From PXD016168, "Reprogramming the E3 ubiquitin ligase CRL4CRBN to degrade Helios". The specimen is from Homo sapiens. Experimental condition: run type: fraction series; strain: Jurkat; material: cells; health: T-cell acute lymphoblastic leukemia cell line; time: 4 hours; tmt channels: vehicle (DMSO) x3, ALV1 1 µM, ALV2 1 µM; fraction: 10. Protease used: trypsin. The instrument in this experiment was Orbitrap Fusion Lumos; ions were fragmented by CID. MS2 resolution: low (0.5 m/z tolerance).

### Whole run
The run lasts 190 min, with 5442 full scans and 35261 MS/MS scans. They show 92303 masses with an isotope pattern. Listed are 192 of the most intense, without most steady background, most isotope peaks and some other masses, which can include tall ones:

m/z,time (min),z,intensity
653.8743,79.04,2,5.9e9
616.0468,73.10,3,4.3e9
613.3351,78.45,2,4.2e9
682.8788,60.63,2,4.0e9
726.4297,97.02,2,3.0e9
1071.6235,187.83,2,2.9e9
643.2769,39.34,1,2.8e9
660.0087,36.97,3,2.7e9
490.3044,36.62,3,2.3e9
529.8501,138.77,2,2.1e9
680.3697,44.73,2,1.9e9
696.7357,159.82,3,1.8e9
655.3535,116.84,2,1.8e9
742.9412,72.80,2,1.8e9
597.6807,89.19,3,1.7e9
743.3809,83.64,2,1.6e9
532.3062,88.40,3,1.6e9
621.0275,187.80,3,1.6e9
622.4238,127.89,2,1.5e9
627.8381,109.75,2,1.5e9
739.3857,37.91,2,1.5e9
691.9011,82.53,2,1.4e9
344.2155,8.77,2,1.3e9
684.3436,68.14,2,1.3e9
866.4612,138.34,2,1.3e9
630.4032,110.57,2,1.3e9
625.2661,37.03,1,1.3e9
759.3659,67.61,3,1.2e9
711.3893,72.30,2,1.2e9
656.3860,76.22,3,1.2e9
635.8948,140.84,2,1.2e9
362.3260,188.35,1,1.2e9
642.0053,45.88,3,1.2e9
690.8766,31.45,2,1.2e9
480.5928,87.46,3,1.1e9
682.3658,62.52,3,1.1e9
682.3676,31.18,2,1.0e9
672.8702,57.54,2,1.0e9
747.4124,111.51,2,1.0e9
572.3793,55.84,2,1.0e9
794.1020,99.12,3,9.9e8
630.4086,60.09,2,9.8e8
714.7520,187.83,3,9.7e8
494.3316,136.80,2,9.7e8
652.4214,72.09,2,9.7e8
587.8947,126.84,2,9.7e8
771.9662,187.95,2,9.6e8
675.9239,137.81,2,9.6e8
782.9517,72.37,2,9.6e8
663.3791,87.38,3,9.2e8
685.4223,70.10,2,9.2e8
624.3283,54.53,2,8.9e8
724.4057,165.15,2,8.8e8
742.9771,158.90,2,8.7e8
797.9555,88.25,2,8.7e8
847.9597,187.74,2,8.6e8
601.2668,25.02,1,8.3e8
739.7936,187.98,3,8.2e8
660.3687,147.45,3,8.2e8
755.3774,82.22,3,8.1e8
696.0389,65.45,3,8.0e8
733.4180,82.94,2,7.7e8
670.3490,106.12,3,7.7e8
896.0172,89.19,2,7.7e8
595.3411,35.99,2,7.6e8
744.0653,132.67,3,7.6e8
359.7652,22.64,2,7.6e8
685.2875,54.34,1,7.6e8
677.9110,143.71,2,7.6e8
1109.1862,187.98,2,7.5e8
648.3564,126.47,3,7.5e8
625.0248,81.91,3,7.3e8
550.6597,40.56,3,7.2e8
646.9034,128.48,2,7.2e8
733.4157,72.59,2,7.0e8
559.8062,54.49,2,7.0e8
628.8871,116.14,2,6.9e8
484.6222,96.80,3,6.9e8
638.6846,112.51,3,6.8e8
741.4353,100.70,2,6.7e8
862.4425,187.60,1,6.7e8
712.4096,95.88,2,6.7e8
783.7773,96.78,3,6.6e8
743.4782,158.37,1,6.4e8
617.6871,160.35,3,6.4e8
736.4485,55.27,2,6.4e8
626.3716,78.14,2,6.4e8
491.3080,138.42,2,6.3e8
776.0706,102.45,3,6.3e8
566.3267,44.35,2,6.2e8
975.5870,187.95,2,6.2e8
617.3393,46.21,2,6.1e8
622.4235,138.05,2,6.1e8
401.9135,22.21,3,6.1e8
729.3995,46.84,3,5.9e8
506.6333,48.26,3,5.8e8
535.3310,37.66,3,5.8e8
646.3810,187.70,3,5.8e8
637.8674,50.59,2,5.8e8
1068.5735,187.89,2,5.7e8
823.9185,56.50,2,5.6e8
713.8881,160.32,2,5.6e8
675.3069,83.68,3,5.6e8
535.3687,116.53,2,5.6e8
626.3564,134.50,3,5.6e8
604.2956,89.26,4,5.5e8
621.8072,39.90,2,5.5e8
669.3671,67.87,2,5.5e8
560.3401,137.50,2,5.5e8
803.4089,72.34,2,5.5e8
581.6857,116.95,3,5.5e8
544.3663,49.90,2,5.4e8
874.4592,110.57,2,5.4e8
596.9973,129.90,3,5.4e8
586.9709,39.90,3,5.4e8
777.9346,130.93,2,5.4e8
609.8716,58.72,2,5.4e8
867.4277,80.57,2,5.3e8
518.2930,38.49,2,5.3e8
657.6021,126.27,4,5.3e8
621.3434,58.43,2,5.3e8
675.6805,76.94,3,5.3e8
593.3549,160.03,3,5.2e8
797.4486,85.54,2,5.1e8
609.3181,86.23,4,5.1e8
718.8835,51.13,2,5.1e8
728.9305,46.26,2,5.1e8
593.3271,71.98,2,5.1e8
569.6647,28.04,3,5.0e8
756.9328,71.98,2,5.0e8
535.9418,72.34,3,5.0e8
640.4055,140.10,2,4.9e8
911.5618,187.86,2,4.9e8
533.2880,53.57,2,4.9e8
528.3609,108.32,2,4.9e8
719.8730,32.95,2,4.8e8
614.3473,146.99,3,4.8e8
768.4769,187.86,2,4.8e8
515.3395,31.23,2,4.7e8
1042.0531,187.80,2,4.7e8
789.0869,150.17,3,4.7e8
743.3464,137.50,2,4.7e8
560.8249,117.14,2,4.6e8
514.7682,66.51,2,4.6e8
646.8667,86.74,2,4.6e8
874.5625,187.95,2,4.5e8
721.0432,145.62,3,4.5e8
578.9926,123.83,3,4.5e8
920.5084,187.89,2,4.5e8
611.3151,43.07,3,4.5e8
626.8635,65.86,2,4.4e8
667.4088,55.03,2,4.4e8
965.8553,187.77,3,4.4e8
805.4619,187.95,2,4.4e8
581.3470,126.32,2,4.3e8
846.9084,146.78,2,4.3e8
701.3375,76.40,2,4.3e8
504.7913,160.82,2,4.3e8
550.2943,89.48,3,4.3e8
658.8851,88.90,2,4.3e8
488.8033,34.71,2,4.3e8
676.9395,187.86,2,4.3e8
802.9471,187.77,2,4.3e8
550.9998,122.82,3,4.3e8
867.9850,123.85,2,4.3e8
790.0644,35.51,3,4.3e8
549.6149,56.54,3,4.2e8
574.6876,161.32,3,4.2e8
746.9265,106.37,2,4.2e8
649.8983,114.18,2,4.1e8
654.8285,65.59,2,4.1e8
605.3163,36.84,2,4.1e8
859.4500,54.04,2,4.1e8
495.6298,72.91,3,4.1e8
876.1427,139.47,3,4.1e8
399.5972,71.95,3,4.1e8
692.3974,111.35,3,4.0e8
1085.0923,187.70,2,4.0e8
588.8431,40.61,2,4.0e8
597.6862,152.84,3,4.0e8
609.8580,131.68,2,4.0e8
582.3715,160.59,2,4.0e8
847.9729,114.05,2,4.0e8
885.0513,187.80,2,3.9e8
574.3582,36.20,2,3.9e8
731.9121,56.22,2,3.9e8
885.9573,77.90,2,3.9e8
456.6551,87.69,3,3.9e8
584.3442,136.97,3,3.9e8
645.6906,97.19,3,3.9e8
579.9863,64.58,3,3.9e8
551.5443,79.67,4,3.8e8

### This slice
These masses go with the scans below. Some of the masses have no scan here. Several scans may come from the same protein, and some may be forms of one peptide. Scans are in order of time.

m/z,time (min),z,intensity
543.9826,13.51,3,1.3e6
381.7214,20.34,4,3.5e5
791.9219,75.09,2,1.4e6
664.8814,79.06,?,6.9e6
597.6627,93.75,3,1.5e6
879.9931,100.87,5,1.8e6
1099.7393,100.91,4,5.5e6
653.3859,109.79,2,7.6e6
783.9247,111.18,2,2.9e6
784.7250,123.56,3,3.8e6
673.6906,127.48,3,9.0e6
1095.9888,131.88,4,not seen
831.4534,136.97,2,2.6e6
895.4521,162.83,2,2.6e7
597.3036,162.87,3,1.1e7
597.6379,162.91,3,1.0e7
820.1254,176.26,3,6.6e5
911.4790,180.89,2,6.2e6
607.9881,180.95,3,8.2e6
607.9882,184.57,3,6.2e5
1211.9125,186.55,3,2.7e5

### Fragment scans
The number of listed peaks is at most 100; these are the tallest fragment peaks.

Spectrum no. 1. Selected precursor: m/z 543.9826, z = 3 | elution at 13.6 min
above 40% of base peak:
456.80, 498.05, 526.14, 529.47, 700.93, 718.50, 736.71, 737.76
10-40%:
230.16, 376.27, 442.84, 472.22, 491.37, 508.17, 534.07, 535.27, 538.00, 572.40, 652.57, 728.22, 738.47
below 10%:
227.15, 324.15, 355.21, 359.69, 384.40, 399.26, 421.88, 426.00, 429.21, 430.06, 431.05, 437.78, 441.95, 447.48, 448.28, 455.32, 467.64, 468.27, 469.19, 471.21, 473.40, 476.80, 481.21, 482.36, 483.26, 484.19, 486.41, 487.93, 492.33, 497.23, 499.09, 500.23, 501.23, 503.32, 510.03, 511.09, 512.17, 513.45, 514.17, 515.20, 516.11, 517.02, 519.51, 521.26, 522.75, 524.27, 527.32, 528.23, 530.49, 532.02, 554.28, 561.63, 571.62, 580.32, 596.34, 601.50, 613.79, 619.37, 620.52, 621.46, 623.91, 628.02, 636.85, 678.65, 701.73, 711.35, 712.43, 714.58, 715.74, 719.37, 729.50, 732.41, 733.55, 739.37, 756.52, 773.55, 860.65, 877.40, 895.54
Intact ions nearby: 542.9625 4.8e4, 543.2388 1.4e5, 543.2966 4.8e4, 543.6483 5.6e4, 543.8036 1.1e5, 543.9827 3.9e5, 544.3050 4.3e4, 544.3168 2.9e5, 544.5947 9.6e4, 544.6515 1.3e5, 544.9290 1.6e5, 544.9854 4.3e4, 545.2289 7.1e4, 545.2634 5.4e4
Explained peaks: {"376.27": "y1", "384.40": "b2", "447.48": "y2", "448.28": "y2 isotope", "456.80": "b7^2+", "538.00": "parent-18^3+", "572.40": "b4", "621.46": "y4", "652.57": "y11^2+", "718.50": "y5", "719.37": "y5 isotope", "756.52": "b6"}
Likeliest peptide: (tmt)-PGSTPSRPSSAK(tmt)
Estimated confidence: secure, 99%
Close rivals: nothing close
Source protein: Microtubule-associated protein RP/EB family member 2 (MAPRE2, Q15555)

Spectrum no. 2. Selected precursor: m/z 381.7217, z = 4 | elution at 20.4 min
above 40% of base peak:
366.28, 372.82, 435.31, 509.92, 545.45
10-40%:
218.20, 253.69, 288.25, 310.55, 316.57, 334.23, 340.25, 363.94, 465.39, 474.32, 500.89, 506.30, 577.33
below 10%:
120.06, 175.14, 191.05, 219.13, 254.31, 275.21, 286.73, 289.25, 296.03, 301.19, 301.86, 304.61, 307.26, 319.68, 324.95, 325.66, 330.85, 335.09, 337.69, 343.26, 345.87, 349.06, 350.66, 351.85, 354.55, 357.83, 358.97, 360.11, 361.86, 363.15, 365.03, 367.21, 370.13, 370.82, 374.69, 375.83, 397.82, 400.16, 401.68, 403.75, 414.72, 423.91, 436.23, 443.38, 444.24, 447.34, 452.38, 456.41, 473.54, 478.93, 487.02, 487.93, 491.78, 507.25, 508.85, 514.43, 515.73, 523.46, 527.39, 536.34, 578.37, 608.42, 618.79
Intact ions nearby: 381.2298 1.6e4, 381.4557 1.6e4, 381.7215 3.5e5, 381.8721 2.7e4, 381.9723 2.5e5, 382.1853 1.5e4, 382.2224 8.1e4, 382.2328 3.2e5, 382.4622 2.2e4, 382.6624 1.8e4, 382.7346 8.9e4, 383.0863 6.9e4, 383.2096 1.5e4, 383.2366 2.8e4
Explained peaks: {"120.06": "Imm-F", "175.14": "y1", "218.20": "y3^2+", "253.69": "y4^2+", "288.25": "y2", "301.19": "b1", "316.57": "b7^3+", "363.94": "b9^3+", "435.31": "y3", "436.23": "y3 isotope", "465.39": "b7-18^2+", "474.32": "b7^2+", "500.89": "b8-18^2+", "506.30": "y4", "507.25": "y4 isotope", "509.92": "b8^2+", "527.39": "y9^2+", "545.45": "b9^2+", "577.33": "y5", "578.37": "y5 isotope", "618.79": "b10^2+"}
Likeliest peptide: (tmt)-AVAHHTTAAFIR
Estimated confidence: secure, 99%
Close rivals: nothing close
Source protein: 26S proteasome regulatory subunit 6B (PSMC4, P43686)

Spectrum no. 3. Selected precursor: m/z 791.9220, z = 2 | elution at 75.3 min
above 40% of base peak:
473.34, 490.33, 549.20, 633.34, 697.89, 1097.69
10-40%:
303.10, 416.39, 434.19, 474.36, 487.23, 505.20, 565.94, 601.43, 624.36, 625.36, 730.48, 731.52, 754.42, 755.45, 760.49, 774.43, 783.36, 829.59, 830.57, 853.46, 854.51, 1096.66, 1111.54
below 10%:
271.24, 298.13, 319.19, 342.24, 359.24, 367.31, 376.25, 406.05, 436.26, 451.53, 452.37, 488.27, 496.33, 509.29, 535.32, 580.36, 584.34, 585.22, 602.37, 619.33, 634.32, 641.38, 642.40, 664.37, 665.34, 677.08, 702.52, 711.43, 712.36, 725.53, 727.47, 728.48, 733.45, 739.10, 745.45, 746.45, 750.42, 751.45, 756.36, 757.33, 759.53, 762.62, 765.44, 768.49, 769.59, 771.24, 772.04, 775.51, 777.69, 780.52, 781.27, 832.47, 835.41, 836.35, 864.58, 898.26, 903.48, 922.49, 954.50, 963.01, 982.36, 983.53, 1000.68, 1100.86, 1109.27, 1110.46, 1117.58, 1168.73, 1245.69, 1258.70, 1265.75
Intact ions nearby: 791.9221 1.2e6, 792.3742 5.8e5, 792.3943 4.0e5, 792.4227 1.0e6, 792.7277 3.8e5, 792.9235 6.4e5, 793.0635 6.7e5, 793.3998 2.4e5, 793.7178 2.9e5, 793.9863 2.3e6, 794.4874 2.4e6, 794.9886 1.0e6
Explained peaks: {"319.19": "b2", "359.24": "y1-17", "376.25": "y1", "473.34": "y2", "474.36": "y2 isotope", "487.23": "b4", "549.20": "y8^2+", "601.43": "y3", "633.34": "y10^2+", "641.38": "b6", "697.89": "y11^2+", "730.48": "y4", "754.42": "b7", "829.59": "y5", "835.41": "b8-18", "853.46": "b8", "954.50": "a9", "1096.66": "y8", "1110.46": "b10"}
Likeliest peptide: (ac)-M(ox)EPAPGLVEQPK(tmt)
Estimated confidence: secure, 99%
Close rivals: nothing close
Source protein: Probable inactive tRNA-specific adenosine deaminase-like protein 3 (ADAT3, Q96EY9)

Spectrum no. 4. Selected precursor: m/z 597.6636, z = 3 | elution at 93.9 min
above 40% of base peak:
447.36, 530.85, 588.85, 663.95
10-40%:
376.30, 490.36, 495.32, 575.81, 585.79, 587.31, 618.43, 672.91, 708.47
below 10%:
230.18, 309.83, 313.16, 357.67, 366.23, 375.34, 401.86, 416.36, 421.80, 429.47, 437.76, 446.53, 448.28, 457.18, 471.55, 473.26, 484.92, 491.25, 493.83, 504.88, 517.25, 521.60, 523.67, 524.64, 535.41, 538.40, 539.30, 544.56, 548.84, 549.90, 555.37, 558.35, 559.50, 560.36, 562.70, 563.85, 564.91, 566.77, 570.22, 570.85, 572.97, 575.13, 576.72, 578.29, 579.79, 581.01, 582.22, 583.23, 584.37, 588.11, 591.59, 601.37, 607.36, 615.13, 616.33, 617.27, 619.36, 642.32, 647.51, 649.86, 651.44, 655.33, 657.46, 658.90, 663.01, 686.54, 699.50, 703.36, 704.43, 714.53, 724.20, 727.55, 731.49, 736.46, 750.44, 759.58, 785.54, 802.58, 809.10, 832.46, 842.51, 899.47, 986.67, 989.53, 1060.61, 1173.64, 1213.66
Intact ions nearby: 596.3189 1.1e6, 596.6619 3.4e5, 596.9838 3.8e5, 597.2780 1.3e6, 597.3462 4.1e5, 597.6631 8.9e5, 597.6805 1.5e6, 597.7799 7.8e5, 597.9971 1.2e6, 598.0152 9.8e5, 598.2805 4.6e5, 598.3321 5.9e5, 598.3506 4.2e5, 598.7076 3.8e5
Explained peaks: {"309.83": "y3^2+", "366.23": "y4^2+", "376.30": "y1", "416.36": "b2", "490.36": "y2", "491.25": "y2 isotope", "495.32": "b7^2+", "517.25": "b3", "530.85": "b8^2+", "587.31": "b9^2+", "588.85": "y8^2+", "618.43": "y3", "619.36": "y3 isotope", "651.44": "b10^2+", "708.47": "b11^2+", "727.55": "b5", "731.49": "y4", "989.53": "b7", "1060.61": "b8"}
Likeliest peptide: (tmt)-GETPLDM(ox)ALQNK(tmt)
Estimated confidence: secure, 99%
Close rivals: nothing close
Source protein: Palmitoyltransferase ZDHHC13 (ZDHHC13, Q8IUH4)

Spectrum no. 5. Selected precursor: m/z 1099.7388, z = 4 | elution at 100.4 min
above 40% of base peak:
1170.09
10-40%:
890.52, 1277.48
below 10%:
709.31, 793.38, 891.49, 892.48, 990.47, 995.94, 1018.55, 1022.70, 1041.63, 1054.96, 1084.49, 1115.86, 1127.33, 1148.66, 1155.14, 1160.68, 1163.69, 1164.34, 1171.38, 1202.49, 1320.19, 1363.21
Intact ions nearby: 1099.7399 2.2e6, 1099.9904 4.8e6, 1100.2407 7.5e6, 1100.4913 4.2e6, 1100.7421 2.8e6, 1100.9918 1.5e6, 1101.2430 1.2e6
Explained peaks: {"890.52": "y7", "891.49": "y7 isotope", "1148.66": "y19^2+", "1164.34": "b18^2+"}
Likeliest peptide: (tmt)-LM(ox)DILYASEEHEGHTEEPEAEEQAHEQQPPQQEEY
Estimated confidence: probable, 90%
Close rivals: nothing close
Source protein: Microtubule-associated protein RP/EB family member 2 (MAPRE2, Q15555)

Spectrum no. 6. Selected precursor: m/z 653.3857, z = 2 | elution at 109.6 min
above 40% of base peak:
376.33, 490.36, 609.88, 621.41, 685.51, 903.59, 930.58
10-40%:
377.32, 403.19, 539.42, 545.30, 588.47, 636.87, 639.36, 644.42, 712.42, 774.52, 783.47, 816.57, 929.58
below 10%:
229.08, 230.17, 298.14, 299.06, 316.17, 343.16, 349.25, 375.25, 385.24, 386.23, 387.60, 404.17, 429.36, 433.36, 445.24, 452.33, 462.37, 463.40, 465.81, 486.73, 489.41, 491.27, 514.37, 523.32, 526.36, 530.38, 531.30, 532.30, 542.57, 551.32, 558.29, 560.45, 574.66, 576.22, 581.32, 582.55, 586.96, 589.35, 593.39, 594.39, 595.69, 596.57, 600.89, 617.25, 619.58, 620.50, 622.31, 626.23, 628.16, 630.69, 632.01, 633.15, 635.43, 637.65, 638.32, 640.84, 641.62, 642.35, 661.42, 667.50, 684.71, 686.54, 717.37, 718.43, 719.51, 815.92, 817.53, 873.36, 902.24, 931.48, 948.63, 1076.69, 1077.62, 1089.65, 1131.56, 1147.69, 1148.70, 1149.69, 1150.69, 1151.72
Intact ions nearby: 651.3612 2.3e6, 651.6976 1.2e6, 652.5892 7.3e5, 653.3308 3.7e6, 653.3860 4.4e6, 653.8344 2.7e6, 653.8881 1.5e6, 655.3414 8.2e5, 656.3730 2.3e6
Explained peaks: {"349.25": "a1", "376.33": "y1", "377.32": "b1", "462.37": "a2", "490.36": "b2", "588.47": "y3", "589.35": "y3 isotope", "593.39": "a3", "621.41": "b3", "622.31": "b3 isotope", "644.42": "parent-18^2+", "667.50": "y4-18", "685.51": "y4", "686.54": "y4 isotope", "718.43": "b4", "816.57": "y5", "817.53": "y5 isotope", "929.58": "y6", "930.58": "b6", "931.48": "b6 isotope"}
Likeliest peptide: (tmt)-FIMPPDK(tmt)
Estimated confidence: secure, 99%
Close rivals: nothing close
Source protein: E3 ubiquitin-protein ligase Hakai (CBLL1, Q75N03)

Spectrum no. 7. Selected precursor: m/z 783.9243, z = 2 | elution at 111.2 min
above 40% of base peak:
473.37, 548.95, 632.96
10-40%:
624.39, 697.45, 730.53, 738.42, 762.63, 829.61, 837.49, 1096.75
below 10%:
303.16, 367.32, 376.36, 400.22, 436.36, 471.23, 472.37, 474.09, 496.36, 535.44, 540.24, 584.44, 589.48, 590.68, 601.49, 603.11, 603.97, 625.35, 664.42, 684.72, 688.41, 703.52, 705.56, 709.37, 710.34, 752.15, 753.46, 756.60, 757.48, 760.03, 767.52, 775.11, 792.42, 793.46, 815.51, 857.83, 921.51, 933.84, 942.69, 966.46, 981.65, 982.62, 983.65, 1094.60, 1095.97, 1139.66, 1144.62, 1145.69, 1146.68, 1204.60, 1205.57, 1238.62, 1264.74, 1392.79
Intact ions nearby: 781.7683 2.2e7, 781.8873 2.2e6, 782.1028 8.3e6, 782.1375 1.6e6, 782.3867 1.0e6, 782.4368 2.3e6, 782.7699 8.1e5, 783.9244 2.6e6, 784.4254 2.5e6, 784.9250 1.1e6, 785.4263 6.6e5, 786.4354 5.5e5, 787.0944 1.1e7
Relative to scan 3, this peptide measures about 16.00 Da lighter. The peaks in common include that scan's y2, y3, y4, y5, y8, y8^2+, y10^2+ and y11^2+. Shifted by that mass: scan 3's b4 to 471.23, b6 to 625.35, b7 to 738.42, b8 to 837.49, b10 to 1094.60.
Explained peaks: {"376.36": "y1", "400.22": "b3", "471.23": "b4", "472.37": "b4 isotope", "473.37": "y2", "548.95": "y8^2+", "601.49": "y3", "625.35": "b6", "632.96": "y10^2+", "697.45": "y11^2+", "730.53": "y4", "738.42": "b7", "775.11": "parent-18^2+", "829.61": "y5", "837.49": "b8", "966.46": "b9", "981.65": "y7-18", "982.62": "y7-17", "983.65": "y7-17 isotope", "1094.60": "b10", "1096.75": "y8", "1264.74": "y10"}
Likeliest peptide: (ac)-MEPAPGLVEQPK(tmt)
Estimated confidence: secure, 99%
Close rivals: nothing close
Source protein: Probable inactive tRNA-specific adenosine deaminase-like protein 3 (ADAT3, Q96EY9)

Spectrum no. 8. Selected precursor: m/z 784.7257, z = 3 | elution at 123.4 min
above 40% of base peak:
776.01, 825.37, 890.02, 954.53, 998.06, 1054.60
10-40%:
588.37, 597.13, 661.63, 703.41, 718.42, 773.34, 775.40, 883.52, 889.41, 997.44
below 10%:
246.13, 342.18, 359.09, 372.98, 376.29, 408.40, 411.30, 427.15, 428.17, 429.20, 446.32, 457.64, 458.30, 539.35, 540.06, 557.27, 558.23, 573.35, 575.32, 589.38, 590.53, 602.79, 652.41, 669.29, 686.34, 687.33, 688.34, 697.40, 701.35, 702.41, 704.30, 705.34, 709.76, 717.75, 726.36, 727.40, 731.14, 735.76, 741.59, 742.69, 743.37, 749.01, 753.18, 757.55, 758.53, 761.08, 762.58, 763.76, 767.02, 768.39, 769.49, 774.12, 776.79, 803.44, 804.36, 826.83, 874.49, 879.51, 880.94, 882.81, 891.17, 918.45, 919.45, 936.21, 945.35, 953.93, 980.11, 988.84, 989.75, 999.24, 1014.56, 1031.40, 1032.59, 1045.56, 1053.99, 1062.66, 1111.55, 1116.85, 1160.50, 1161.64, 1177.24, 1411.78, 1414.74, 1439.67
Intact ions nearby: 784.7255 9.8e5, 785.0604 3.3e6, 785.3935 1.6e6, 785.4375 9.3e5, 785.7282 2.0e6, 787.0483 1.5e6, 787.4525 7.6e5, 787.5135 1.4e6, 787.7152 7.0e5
Explained peaks: {"246.13": "b2", "342.18": "b3-17", "359.09": "b3", "376.29": "y1", "428.17": "b4-18", "429.20": "b4-17", "446.32": "b4", "539.35": "y7^2+", "557.27": "b5-18", "558.23": "b5-17", "575.32": "b5", "588.37": "y3", "589.38": "y3 isotope", "597.13": "y8^2+", "661.63": "y9^2+", "686.34": "b6-18", "687.33": "b6-17", "688.34": "b6-17 isotope", "703.41": "y16^3+", "727.40": "y4-17", "775.40": "y11^2+ or a7", "803.44": "b7", "804.36": "b7 isotope", "825.37": "y12^2+", "889.41": "y13^2+", "918.45": "b8", "919.45": "b8 isotope", "953.93": "y14^2+", "988.84": "b17^2+ or y15-18^2+", "997.44": "y15^2+", "1031.40": "b9", "1032.59": "b9 isotope", "1053.99": "y16^2+", "1111.55": "y17^2+", "1160.50": "b10"}
Likeliest peptide: MNLSEEVDLEDYVARPDK(tmt)
Estimated confidence: secure, 99%
Close rivals: nothing close
Source protein: 26S proteasome regulatory subunit 6B (PSMC4, P43686)

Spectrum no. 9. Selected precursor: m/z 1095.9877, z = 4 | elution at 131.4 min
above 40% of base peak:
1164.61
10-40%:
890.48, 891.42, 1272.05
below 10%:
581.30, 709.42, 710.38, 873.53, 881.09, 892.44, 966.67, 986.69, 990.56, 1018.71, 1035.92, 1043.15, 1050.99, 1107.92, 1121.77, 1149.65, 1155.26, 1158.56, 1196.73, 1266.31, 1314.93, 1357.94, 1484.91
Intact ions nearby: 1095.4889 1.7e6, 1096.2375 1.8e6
Explained peaks: {"891.42": "y7", "892.44": "y7 isotope", "1107.92": "b17^2+", "1121.77": "b27^3+", "1164.61": "b28^3+", "1196.73": "b29^3+", "1272.05": "b31^3+", "1314.93": "b32^3+", "1357.94": "b33^3+"}
Likeliest peptide: (tmt)-LMDILYASEEHEGHTEEPEAEEQAHEQQPPQQ(deam)EEY
Estimated confidence: outside chance, 20%
Close rivals: (tmt)-LMDILYASEEHEGHTEEPEAEEQAHEQQPPQ(deam)QEEY, outside chance, 20%; (tmt)-LMDILYASEEHEGHTEEPEAEEQAHEQ(deam)QPPQQEEY, outside chance, 10%; (tmt)-LMDILYASEEHEGHTEEPEAEEQ(deam)AHEQQPPQQEEY, outside chance, 10%
Source protein: Microtubule-associated protein RP/EB family member 2 (MAPRE2, Q15555), if the peptide is right

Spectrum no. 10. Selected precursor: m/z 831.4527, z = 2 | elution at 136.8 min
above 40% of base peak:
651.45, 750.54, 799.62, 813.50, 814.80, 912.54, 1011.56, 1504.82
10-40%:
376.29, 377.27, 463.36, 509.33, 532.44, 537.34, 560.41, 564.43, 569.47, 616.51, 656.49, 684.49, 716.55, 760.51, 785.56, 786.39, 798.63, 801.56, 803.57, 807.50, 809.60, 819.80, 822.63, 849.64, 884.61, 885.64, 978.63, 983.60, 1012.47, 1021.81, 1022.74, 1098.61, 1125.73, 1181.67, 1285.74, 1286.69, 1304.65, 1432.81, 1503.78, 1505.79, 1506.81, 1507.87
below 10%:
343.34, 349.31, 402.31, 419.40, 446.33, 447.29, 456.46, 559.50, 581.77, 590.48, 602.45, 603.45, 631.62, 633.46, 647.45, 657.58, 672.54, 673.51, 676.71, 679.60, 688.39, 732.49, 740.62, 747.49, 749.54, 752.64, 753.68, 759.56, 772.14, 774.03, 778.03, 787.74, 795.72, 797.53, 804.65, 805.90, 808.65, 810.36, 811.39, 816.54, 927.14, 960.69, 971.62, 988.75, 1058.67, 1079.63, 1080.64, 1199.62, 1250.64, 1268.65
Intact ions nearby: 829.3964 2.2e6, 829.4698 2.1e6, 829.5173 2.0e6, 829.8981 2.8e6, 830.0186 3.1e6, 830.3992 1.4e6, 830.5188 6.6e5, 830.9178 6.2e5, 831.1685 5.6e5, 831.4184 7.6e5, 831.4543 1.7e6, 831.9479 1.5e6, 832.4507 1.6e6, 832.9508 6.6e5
Explained peaks: {"349.31": "a1", "376.29": "y1", "377.27": "b1", "446.33": "y2-17", "463.36": "y2", "509.33": "a2", "537.34": "b2", "564.43": "y3", "633.46": "y4-18", "651.45": "y4", "656.49": "a3", "684.49": "b3", "732.49": "y5-18", "750.54": "y5", "813.50": "b4", "822.63": "parent-18^2+", "849.64": "y6", "912.54": "b5", "960.69": "y7-18", "978.63": "y7", "983.60": "a6", "1011.56": "b6", "1012.47": "b6 isotope", "1098.61": "b7", "1125.73": "y8", "1181.67": "b8-18", "1199.62": "b8", "1268.65": "b9-18", "1285.74": "y9"}
Likeliest peptide: (tmt)-FC(cam)FEVVSTSK(tmt)
Estimated confidence: secure, 99%
Close rivals: nothing close
Source protein: Arf-GAP with coiled-coil, ANK repeat and PH domain-containing protein 1 (ACAP1, Q15027)

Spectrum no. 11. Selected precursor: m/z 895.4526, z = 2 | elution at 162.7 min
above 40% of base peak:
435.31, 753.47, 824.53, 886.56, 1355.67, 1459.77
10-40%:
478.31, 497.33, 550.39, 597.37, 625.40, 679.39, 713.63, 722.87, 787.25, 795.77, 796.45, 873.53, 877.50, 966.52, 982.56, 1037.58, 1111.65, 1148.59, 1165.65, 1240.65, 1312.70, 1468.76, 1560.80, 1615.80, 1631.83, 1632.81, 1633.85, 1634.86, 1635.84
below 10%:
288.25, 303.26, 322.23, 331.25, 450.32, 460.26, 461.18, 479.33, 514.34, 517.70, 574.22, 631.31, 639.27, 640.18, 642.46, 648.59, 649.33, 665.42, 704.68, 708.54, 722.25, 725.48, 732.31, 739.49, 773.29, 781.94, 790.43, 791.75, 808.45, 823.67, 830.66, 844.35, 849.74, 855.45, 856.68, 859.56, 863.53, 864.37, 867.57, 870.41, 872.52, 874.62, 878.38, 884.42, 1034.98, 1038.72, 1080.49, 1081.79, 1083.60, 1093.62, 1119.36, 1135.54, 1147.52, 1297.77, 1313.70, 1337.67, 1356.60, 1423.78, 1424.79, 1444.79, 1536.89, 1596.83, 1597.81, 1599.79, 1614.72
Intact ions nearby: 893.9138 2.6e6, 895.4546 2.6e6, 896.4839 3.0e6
Explained peaks: {"303.26": "a1", "322.23": "y2", "331.25": "b1", "435.31": "y3", "450.32": "a2", "460.26": "b2-18", "478.31": "b2", "479.33": "b2 isotope", "550.39": "y4", "597.37": "a3", "625.40": "b3", "679.39": "y5", "725.48": "a4", "753.47": "b4", "790.43": "y6-18", "796.45": "a5", "808.45": "y6", "824.53": "b5", "867.57": "a6", "877.50": "b6-18 or y7-18", "886.56": "parent-18^2+", "966.52": "y8", "982.56": "b7", "1037.58": "y9", "1038.72": "y9 isotope", "1083.60": "a8", "1093.62": "b8-18", "1111.65": "b8", "1147.52": "y10-18", "1148.59": "y10-17", "1165.65": "y10", "1240.65": "b9", "1312.70": "y11", "1313.70": "y11 isotope", "1337.67": "b10-18", "1355.67": "b10", "1356.60": "b10 isotope", "1459.77": "y12", "1468.76": "b11", "1615.80": "b12"}
Likeliest peptide: (tmt)-TFFQAASEEDIFR
Estimated confidence: secure, 99%
Close rivals: nothing close
Source protein: DNA-directed DNA/RNA polymerase mu (POLM, Q9NP87)

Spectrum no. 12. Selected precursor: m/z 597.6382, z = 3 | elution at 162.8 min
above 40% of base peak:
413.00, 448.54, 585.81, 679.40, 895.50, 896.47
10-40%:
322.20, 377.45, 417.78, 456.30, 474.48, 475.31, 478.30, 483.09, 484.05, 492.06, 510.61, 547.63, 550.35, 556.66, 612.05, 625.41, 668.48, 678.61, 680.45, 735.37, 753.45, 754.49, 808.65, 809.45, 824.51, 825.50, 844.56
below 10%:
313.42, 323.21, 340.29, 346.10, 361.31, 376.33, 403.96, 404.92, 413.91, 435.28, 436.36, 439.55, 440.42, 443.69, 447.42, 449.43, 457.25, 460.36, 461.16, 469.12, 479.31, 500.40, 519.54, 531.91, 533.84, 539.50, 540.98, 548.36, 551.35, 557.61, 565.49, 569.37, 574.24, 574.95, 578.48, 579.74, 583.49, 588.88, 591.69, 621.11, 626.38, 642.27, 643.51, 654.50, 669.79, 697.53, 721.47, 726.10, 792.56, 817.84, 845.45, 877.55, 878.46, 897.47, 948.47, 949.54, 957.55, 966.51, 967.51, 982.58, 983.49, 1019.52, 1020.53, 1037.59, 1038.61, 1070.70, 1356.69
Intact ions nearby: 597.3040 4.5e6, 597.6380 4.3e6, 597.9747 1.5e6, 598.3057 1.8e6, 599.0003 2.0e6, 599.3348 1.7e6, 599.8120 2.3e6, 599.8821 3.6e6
Explained peaks: {"322.20": "y2", "377.45": "b4^2+", "413.00": "b5^2+", "435.28": "y3", "436.36": "y3 isotope", "448.54": "b6^2+ or y7^2+", "460.36": "b2-18", "478.30": "b2", "479.31": "b2 isotope", "492.06": "b7^2+", "519.54": "y9^2+", "547.63": "b8-18^2+", "550.35": "y4", "551.35": "y4 isotope", "556.66": "b8^2+", "591.69": "parent-18^3+", "612.05": "b9-18^2+", "621.11": "b9^2+", "625.41": "b3", "626.38": "b3 isotope", "678.61": "b10^2+", "679.40": "y5", "680.45": "y5 isotope", "753.45": "b4", "808.65": "b12^2+", "824.51": "b5", "895.50": "y7 or b6", "948.47": "y8-18", "966.51": "y8", "982.58": "b7", "1019.52": "y9-18", "1020.53": "y9-17", "1037.59": "y9"}
Likeliest peptide: (tmt)-TFFQAASEEDIFR via the M+1 peak
Estimated confidence: probable, 90%
Close rivals: (tmt)-TFFQ(deam)AASEEDIFR, outside chance, 10%
Source protein: DNA-directed DNA/RNA polymerase mu (POLM, Q9NP87)

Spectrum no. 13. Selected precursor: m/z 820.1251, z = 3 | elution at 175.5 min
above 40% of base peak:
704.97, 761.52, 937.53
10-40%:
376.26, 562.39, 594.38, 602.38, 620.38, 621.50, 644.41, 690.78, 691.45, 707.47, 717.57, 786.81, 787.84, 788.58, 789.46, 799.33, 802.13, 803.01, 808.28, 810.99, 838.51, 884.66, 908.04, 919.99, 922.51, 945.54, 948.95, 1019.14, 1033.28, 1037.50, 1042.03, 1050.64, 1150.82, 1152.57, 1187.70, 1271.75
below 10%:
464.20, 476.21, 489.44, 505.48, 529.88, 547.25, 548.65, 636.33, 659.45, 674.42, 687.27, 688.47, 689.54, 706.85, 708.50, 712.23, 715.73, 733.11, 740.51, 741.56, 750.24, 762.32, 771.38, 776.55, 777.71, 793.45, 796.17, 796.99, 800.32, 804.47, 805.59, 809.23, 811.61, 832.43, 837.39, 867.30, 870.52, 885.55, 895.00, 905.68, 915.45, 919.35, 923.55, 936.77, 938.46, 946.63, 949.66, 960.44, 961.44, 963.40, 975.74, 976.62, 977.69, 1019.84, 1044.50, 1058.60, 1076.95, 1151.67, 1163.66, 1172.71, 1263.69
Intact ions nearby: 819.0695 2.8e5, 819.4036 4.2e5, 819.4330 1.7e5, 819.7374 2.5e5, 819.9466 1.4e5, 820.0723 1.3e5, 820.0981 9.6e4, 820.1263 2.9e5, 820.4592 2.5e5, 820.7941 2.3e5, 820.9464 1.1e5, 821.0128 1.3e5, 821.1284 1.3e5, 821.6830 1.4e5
Explained peaks: {"376.26": "y1", "505.48": "y2 or y11^3+", "562.39": "y3", "594.38": "y8^2+", "636.33": "b10^2+", "644.41": "b4", "674.42": "y4-17", "691.45": "y4", "704.97": "b11^2+", "761.52": "b12^2+", "802.13": "b13-18^2+", "810.99": "b13^2+", "832.43": "b6", "838.51": "y5", "884.66": "b14^2+", "908.04": "y14^2+", "937.53": "y6", "938.46": "y6 isotope", "945.54": "b7", "946.63": "b7 isotope", "948.95": "b15^2+", "977.69": "b16^2+", "1033.28": "b17-18^2+", "1042.03": "b17^2+", "1050.64": "y7", "1058.60": "b8", "1172.71": "b9", "1187.70": "y8", "1271.75": "b10"}
Likeliest peptide: (tmt)-VEAN(deam)STLLNVHIVFEGEK(tmt)
Estimated confidence: probable, 95%
Close rivals: nothing close
Source protein: Cysteine and histidine-rich domain-containing protein 1 (CHORDC1, Q9UHD1)

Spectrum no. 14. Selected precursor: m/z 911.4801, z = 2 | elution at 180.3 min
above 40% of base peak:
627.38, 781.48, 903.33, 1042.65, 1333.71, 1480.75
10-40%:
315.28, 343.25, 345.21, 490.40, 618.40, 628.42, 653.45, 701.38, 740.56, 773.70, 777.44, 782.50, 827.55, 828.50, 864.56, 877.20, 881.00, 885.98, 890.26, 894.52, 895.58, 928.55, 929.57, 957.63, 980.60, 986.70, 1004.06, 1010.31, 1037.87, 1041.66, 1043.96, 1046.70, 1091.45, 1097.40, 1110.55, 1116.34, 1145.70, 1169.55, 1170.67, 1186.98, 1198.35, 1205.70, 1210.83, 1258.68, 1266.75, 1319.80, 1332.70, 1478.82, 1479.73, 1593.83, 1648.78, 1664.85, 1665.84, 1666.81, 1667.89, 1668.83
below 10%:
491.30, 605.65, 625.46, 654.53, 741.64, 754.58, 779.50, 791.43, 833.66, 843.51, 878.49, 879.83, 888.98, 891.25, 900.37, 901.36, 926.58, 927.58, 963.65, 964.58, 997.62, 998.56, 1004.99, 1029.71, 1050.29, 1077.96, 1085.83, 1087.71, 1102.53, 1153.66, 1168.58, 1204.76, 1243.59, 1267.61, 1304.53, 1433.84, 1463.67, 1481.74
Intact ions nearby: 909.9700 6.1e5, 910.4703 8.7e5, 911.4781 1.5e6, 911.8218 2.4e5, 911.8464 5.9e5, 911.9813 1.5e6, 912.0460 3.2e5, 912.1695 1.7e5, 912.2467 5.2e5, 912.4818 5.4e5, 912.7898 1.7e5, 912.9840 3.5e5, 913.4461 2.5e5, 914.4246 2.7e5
Explained peaks: {"315.28": "a1", "343.25": "b1", "490.40": "b2", "618.40": "y5", "625.46": "a3", "653.45": "b3", "654.53": "b3 isotope", "740.56": "y11^2+", "781.48": "b4 or y6", "894.52": "y7", "895.58": "y7 isotope", "903.33": "parent-17^2+", "928.55": "b5", "1041.66": "b6 or y8", "1169.55": "y9", "1204.76": "b7", "1332.70": "y10", "1479.73": "y11"}
Likeliest peptide: (tmt)-IFYQFLYNNNTR
Estimated confidence: secure, 99%
Close rivals: nothing close
Source protein: Polycomb protein SUZ12 (SUZ12, Q15022)

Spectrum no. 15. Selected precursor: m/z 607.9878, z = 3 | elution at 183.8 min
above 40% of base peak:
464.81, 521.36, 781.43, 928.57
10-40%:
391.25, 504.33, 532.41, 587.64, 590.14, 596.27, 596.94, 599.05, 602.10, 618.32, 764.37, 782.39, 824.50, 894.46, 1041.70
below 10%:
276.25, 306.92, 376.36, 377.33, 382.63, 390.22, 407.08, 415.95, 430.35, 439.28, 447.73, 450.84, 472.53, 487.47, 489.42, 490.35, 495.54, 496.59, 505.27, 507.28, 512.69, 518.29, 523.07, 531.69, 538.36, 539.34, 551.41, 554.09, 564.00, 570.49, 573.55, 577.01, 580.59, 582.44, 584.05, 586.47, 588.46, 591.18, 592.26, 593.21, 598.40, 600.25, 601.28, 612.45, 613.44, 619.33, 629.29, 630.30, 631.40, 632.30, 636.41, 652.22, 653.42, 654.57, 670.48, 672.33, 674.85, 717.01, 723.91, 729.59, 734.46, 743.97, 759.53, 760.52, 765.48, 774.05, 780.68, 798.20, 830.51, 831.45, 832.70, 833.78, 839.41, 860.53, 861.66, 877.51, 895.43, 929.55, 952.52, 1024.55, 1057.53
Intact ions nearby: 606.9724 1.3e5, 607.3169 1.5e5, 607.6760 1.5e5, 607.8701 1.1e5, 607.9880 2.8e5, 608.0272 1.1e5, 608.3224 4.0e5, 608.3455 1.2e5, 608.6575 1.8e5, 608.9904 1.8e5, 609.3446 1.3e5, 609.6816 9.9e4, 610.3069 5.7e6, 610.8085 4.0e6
The same neutral mass as scan 14, in a different charge state, but 3 min later. Shared peaks include scan 14's b2, b3, b5, y5 and y7.
Explained peaks: {"276.25": "y2", "390.22": "y3", "391.25": "y6^2+", "447.73": "y7^2+", "464.81": "b5^2+", "490.35": "b2", "504.33": "y4", "505.27": "y4 isotope", "521.36": "y8^2+ or b6^2+", "602.10": "parent-18^3+", "618.32": "y5", "619.33": "y5 isotope", "653.42": "b3", "654.57": "b3 isotope", "764.37": "y6-17 or b4-17", "781.43": "y6", "782.39": "y6 isotope", "824.50": "b11^2+", "894.46": "y7", "895.43": "y7 isotope", "928.57": "b5", "929.55": "b5 isotope", "1041.70": "b6 or y8"}
Likeliest peptide: (tmt)-IFYQFLYNNNTR
Estimated confidence: secure, 99%
Close rivals: nothing close
Source protein: Polycomb protein SUZ12 (SUZ12, Q15022)

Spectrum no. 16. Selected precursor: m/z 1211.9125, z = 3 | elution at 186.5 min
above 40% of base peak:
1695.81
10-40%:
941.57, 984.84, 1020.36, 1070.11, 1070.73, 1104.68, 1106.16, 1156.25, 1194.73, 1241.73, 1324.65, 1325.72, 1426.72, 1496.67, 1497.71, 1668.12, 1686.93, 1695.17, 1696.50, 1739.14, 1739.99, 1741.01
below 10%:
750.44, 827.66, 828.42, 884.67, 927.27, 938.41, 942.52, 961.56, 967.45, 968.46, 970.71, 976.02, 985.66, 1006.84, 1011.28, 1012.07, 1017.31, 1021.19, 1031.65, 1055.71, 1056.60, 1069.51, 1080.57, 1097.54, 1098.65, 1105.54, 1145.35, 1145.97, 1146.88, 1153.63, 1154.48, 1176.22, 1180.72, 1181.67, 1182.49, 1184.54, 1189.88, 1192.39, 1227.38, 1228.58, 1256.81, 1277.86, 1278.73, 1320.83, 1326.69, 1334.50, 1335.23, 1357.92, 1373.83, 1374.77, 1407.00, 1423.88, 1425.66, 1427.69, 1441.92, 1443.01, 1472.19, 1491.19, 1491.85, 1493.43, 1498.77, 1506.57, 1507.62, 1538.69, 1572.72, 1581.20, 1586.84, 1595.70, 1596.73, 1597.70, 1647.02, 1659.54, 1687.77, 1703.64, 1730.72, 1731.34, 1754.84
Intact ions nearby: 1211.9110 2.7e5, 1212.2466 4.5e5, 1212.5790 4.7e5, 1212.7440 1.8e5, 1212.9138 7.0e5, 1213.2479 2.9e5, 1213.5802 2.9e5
Explained peaks: {"750.44": "y8", "828.42": "b5", "884.67": "b14^2+", "941.57": "b6", "942.52": "b6 isotope", "967.45": "y10", "984.84": "b16^2+", "1020.36": "b17^2+", "1055.71": "y21^2+", "1097.54": "b7", "1153.63": "y11", "1194.73": "b8", "1324.65": "y13", "1425.66": "y14", "1496.67": "y15", "1595.70": "y16", "1695.17": "b31^2+", "1739.99": "a14"}
Likeliest peptide: (tmt)-AYC(cam)GFLRPGVSSENLSAVATGNWGC(cam)GAFGGDAR
Estimated confidence: secure, 99%
Close rivals: nothing close
Source protein: Poly(ADP-ribose) glycohydrolase (PARG, Q86W56)

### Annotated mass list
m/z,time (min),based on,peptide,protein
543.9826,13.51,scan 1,(tmt)-PGSTPSRPSSAK(tmt),MAPRE2
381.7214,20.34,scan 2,(tmt)-AVAHHTTAAFIR,PSMC4
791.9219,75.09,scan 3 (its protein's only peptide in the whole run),(ac)-M(ox)EPAPGLVEQPK(tmt),ADAT3 (rests on one peptide)
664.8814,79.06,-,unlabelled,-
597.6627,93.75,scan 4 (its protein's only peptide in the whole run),(tmt)-GETPLDM(ox)ALQNK(tmt),ZDHHC13 (rests on one peptide)
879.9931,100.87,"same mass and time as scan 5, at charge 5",(tmt)-LM(ox)DILYASEEHEGHTEEPEAEEQAHEQQPPQQEEY,MAPRE2
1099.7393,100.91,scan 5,(tmt)-LM(ox)DILYASEEHEGHTEEPEAEEQAHEQQPPQQEEY,MAPRE2
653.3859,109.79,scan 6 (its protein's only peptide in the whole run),(tmt)-FIMPPDK(tmt),CBLL1 (rests on one peptide)
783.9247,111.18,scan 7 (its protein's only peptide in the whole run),(ac)-MEPAPGLVEQPK(tmt),ADAT3 (rests on one peptide)
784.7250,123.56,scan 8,MNLSEEVDLEDYVARPDK(tmt),PSMC4
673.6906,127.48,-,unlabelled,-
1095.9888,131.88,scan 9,(tmt)-LMDILYASEEHEGHTEEPEAEEQAHEQQPPQQ(deam)EEY (only a guess),"MAPRE2, if the peptide is right"
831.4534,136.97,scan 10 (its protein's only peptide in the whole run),(tmt)-FC(cam)FEVVSTSK(tmt),ACAP1 (rests on one peptide)
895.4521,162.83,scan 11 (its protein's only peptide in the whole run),(tmt)-TFFQAASEEDIFR,POLM (rests on one peptide)
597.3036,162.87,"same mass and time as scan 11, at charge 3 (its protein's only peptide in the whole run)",(tmt)-TFFQAASEEDIFR,POLM (rests on one peptide)
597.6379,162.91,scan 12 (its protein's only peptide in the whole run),(tmt)-TFFQAASEEDIFR via the M+1 peak,POLM (rests on one peptide)
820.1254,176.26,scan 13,(tmt)-VEAN(deam)STLLNVHIVFEGEK(tmt),CHORDC1
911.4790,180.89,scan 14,(tmt)-IFYQFLYNNNTR,SUZ12
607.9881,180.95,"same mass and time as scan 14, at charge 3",(tmt)-IFYQFLYNNNTR,SUZ12
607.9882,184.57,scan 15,(tmt)-IFYQFLYNNNTR,SUZ12
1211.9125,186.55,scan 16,(tmt)-AYC(cam)GFLRPGVSSENLSAVATGNWGC(cam)GAFGGDAR,PARG

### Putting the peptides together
- Scans 1 and 5: 2 peptides of Microtubule-associated protein RP/EB family member 2 (MAPRE2, Q15555). These scans cover residues 214-225 and 293-327 of its 327 residues. Scan 9 may belong here too.
- Scans 2 and 8: 2 peptides of 26S proteasome regulatory subunit 6B (PSMC4, P43686). These scans cover residues 218-229 and 352-369 of its 418 residues.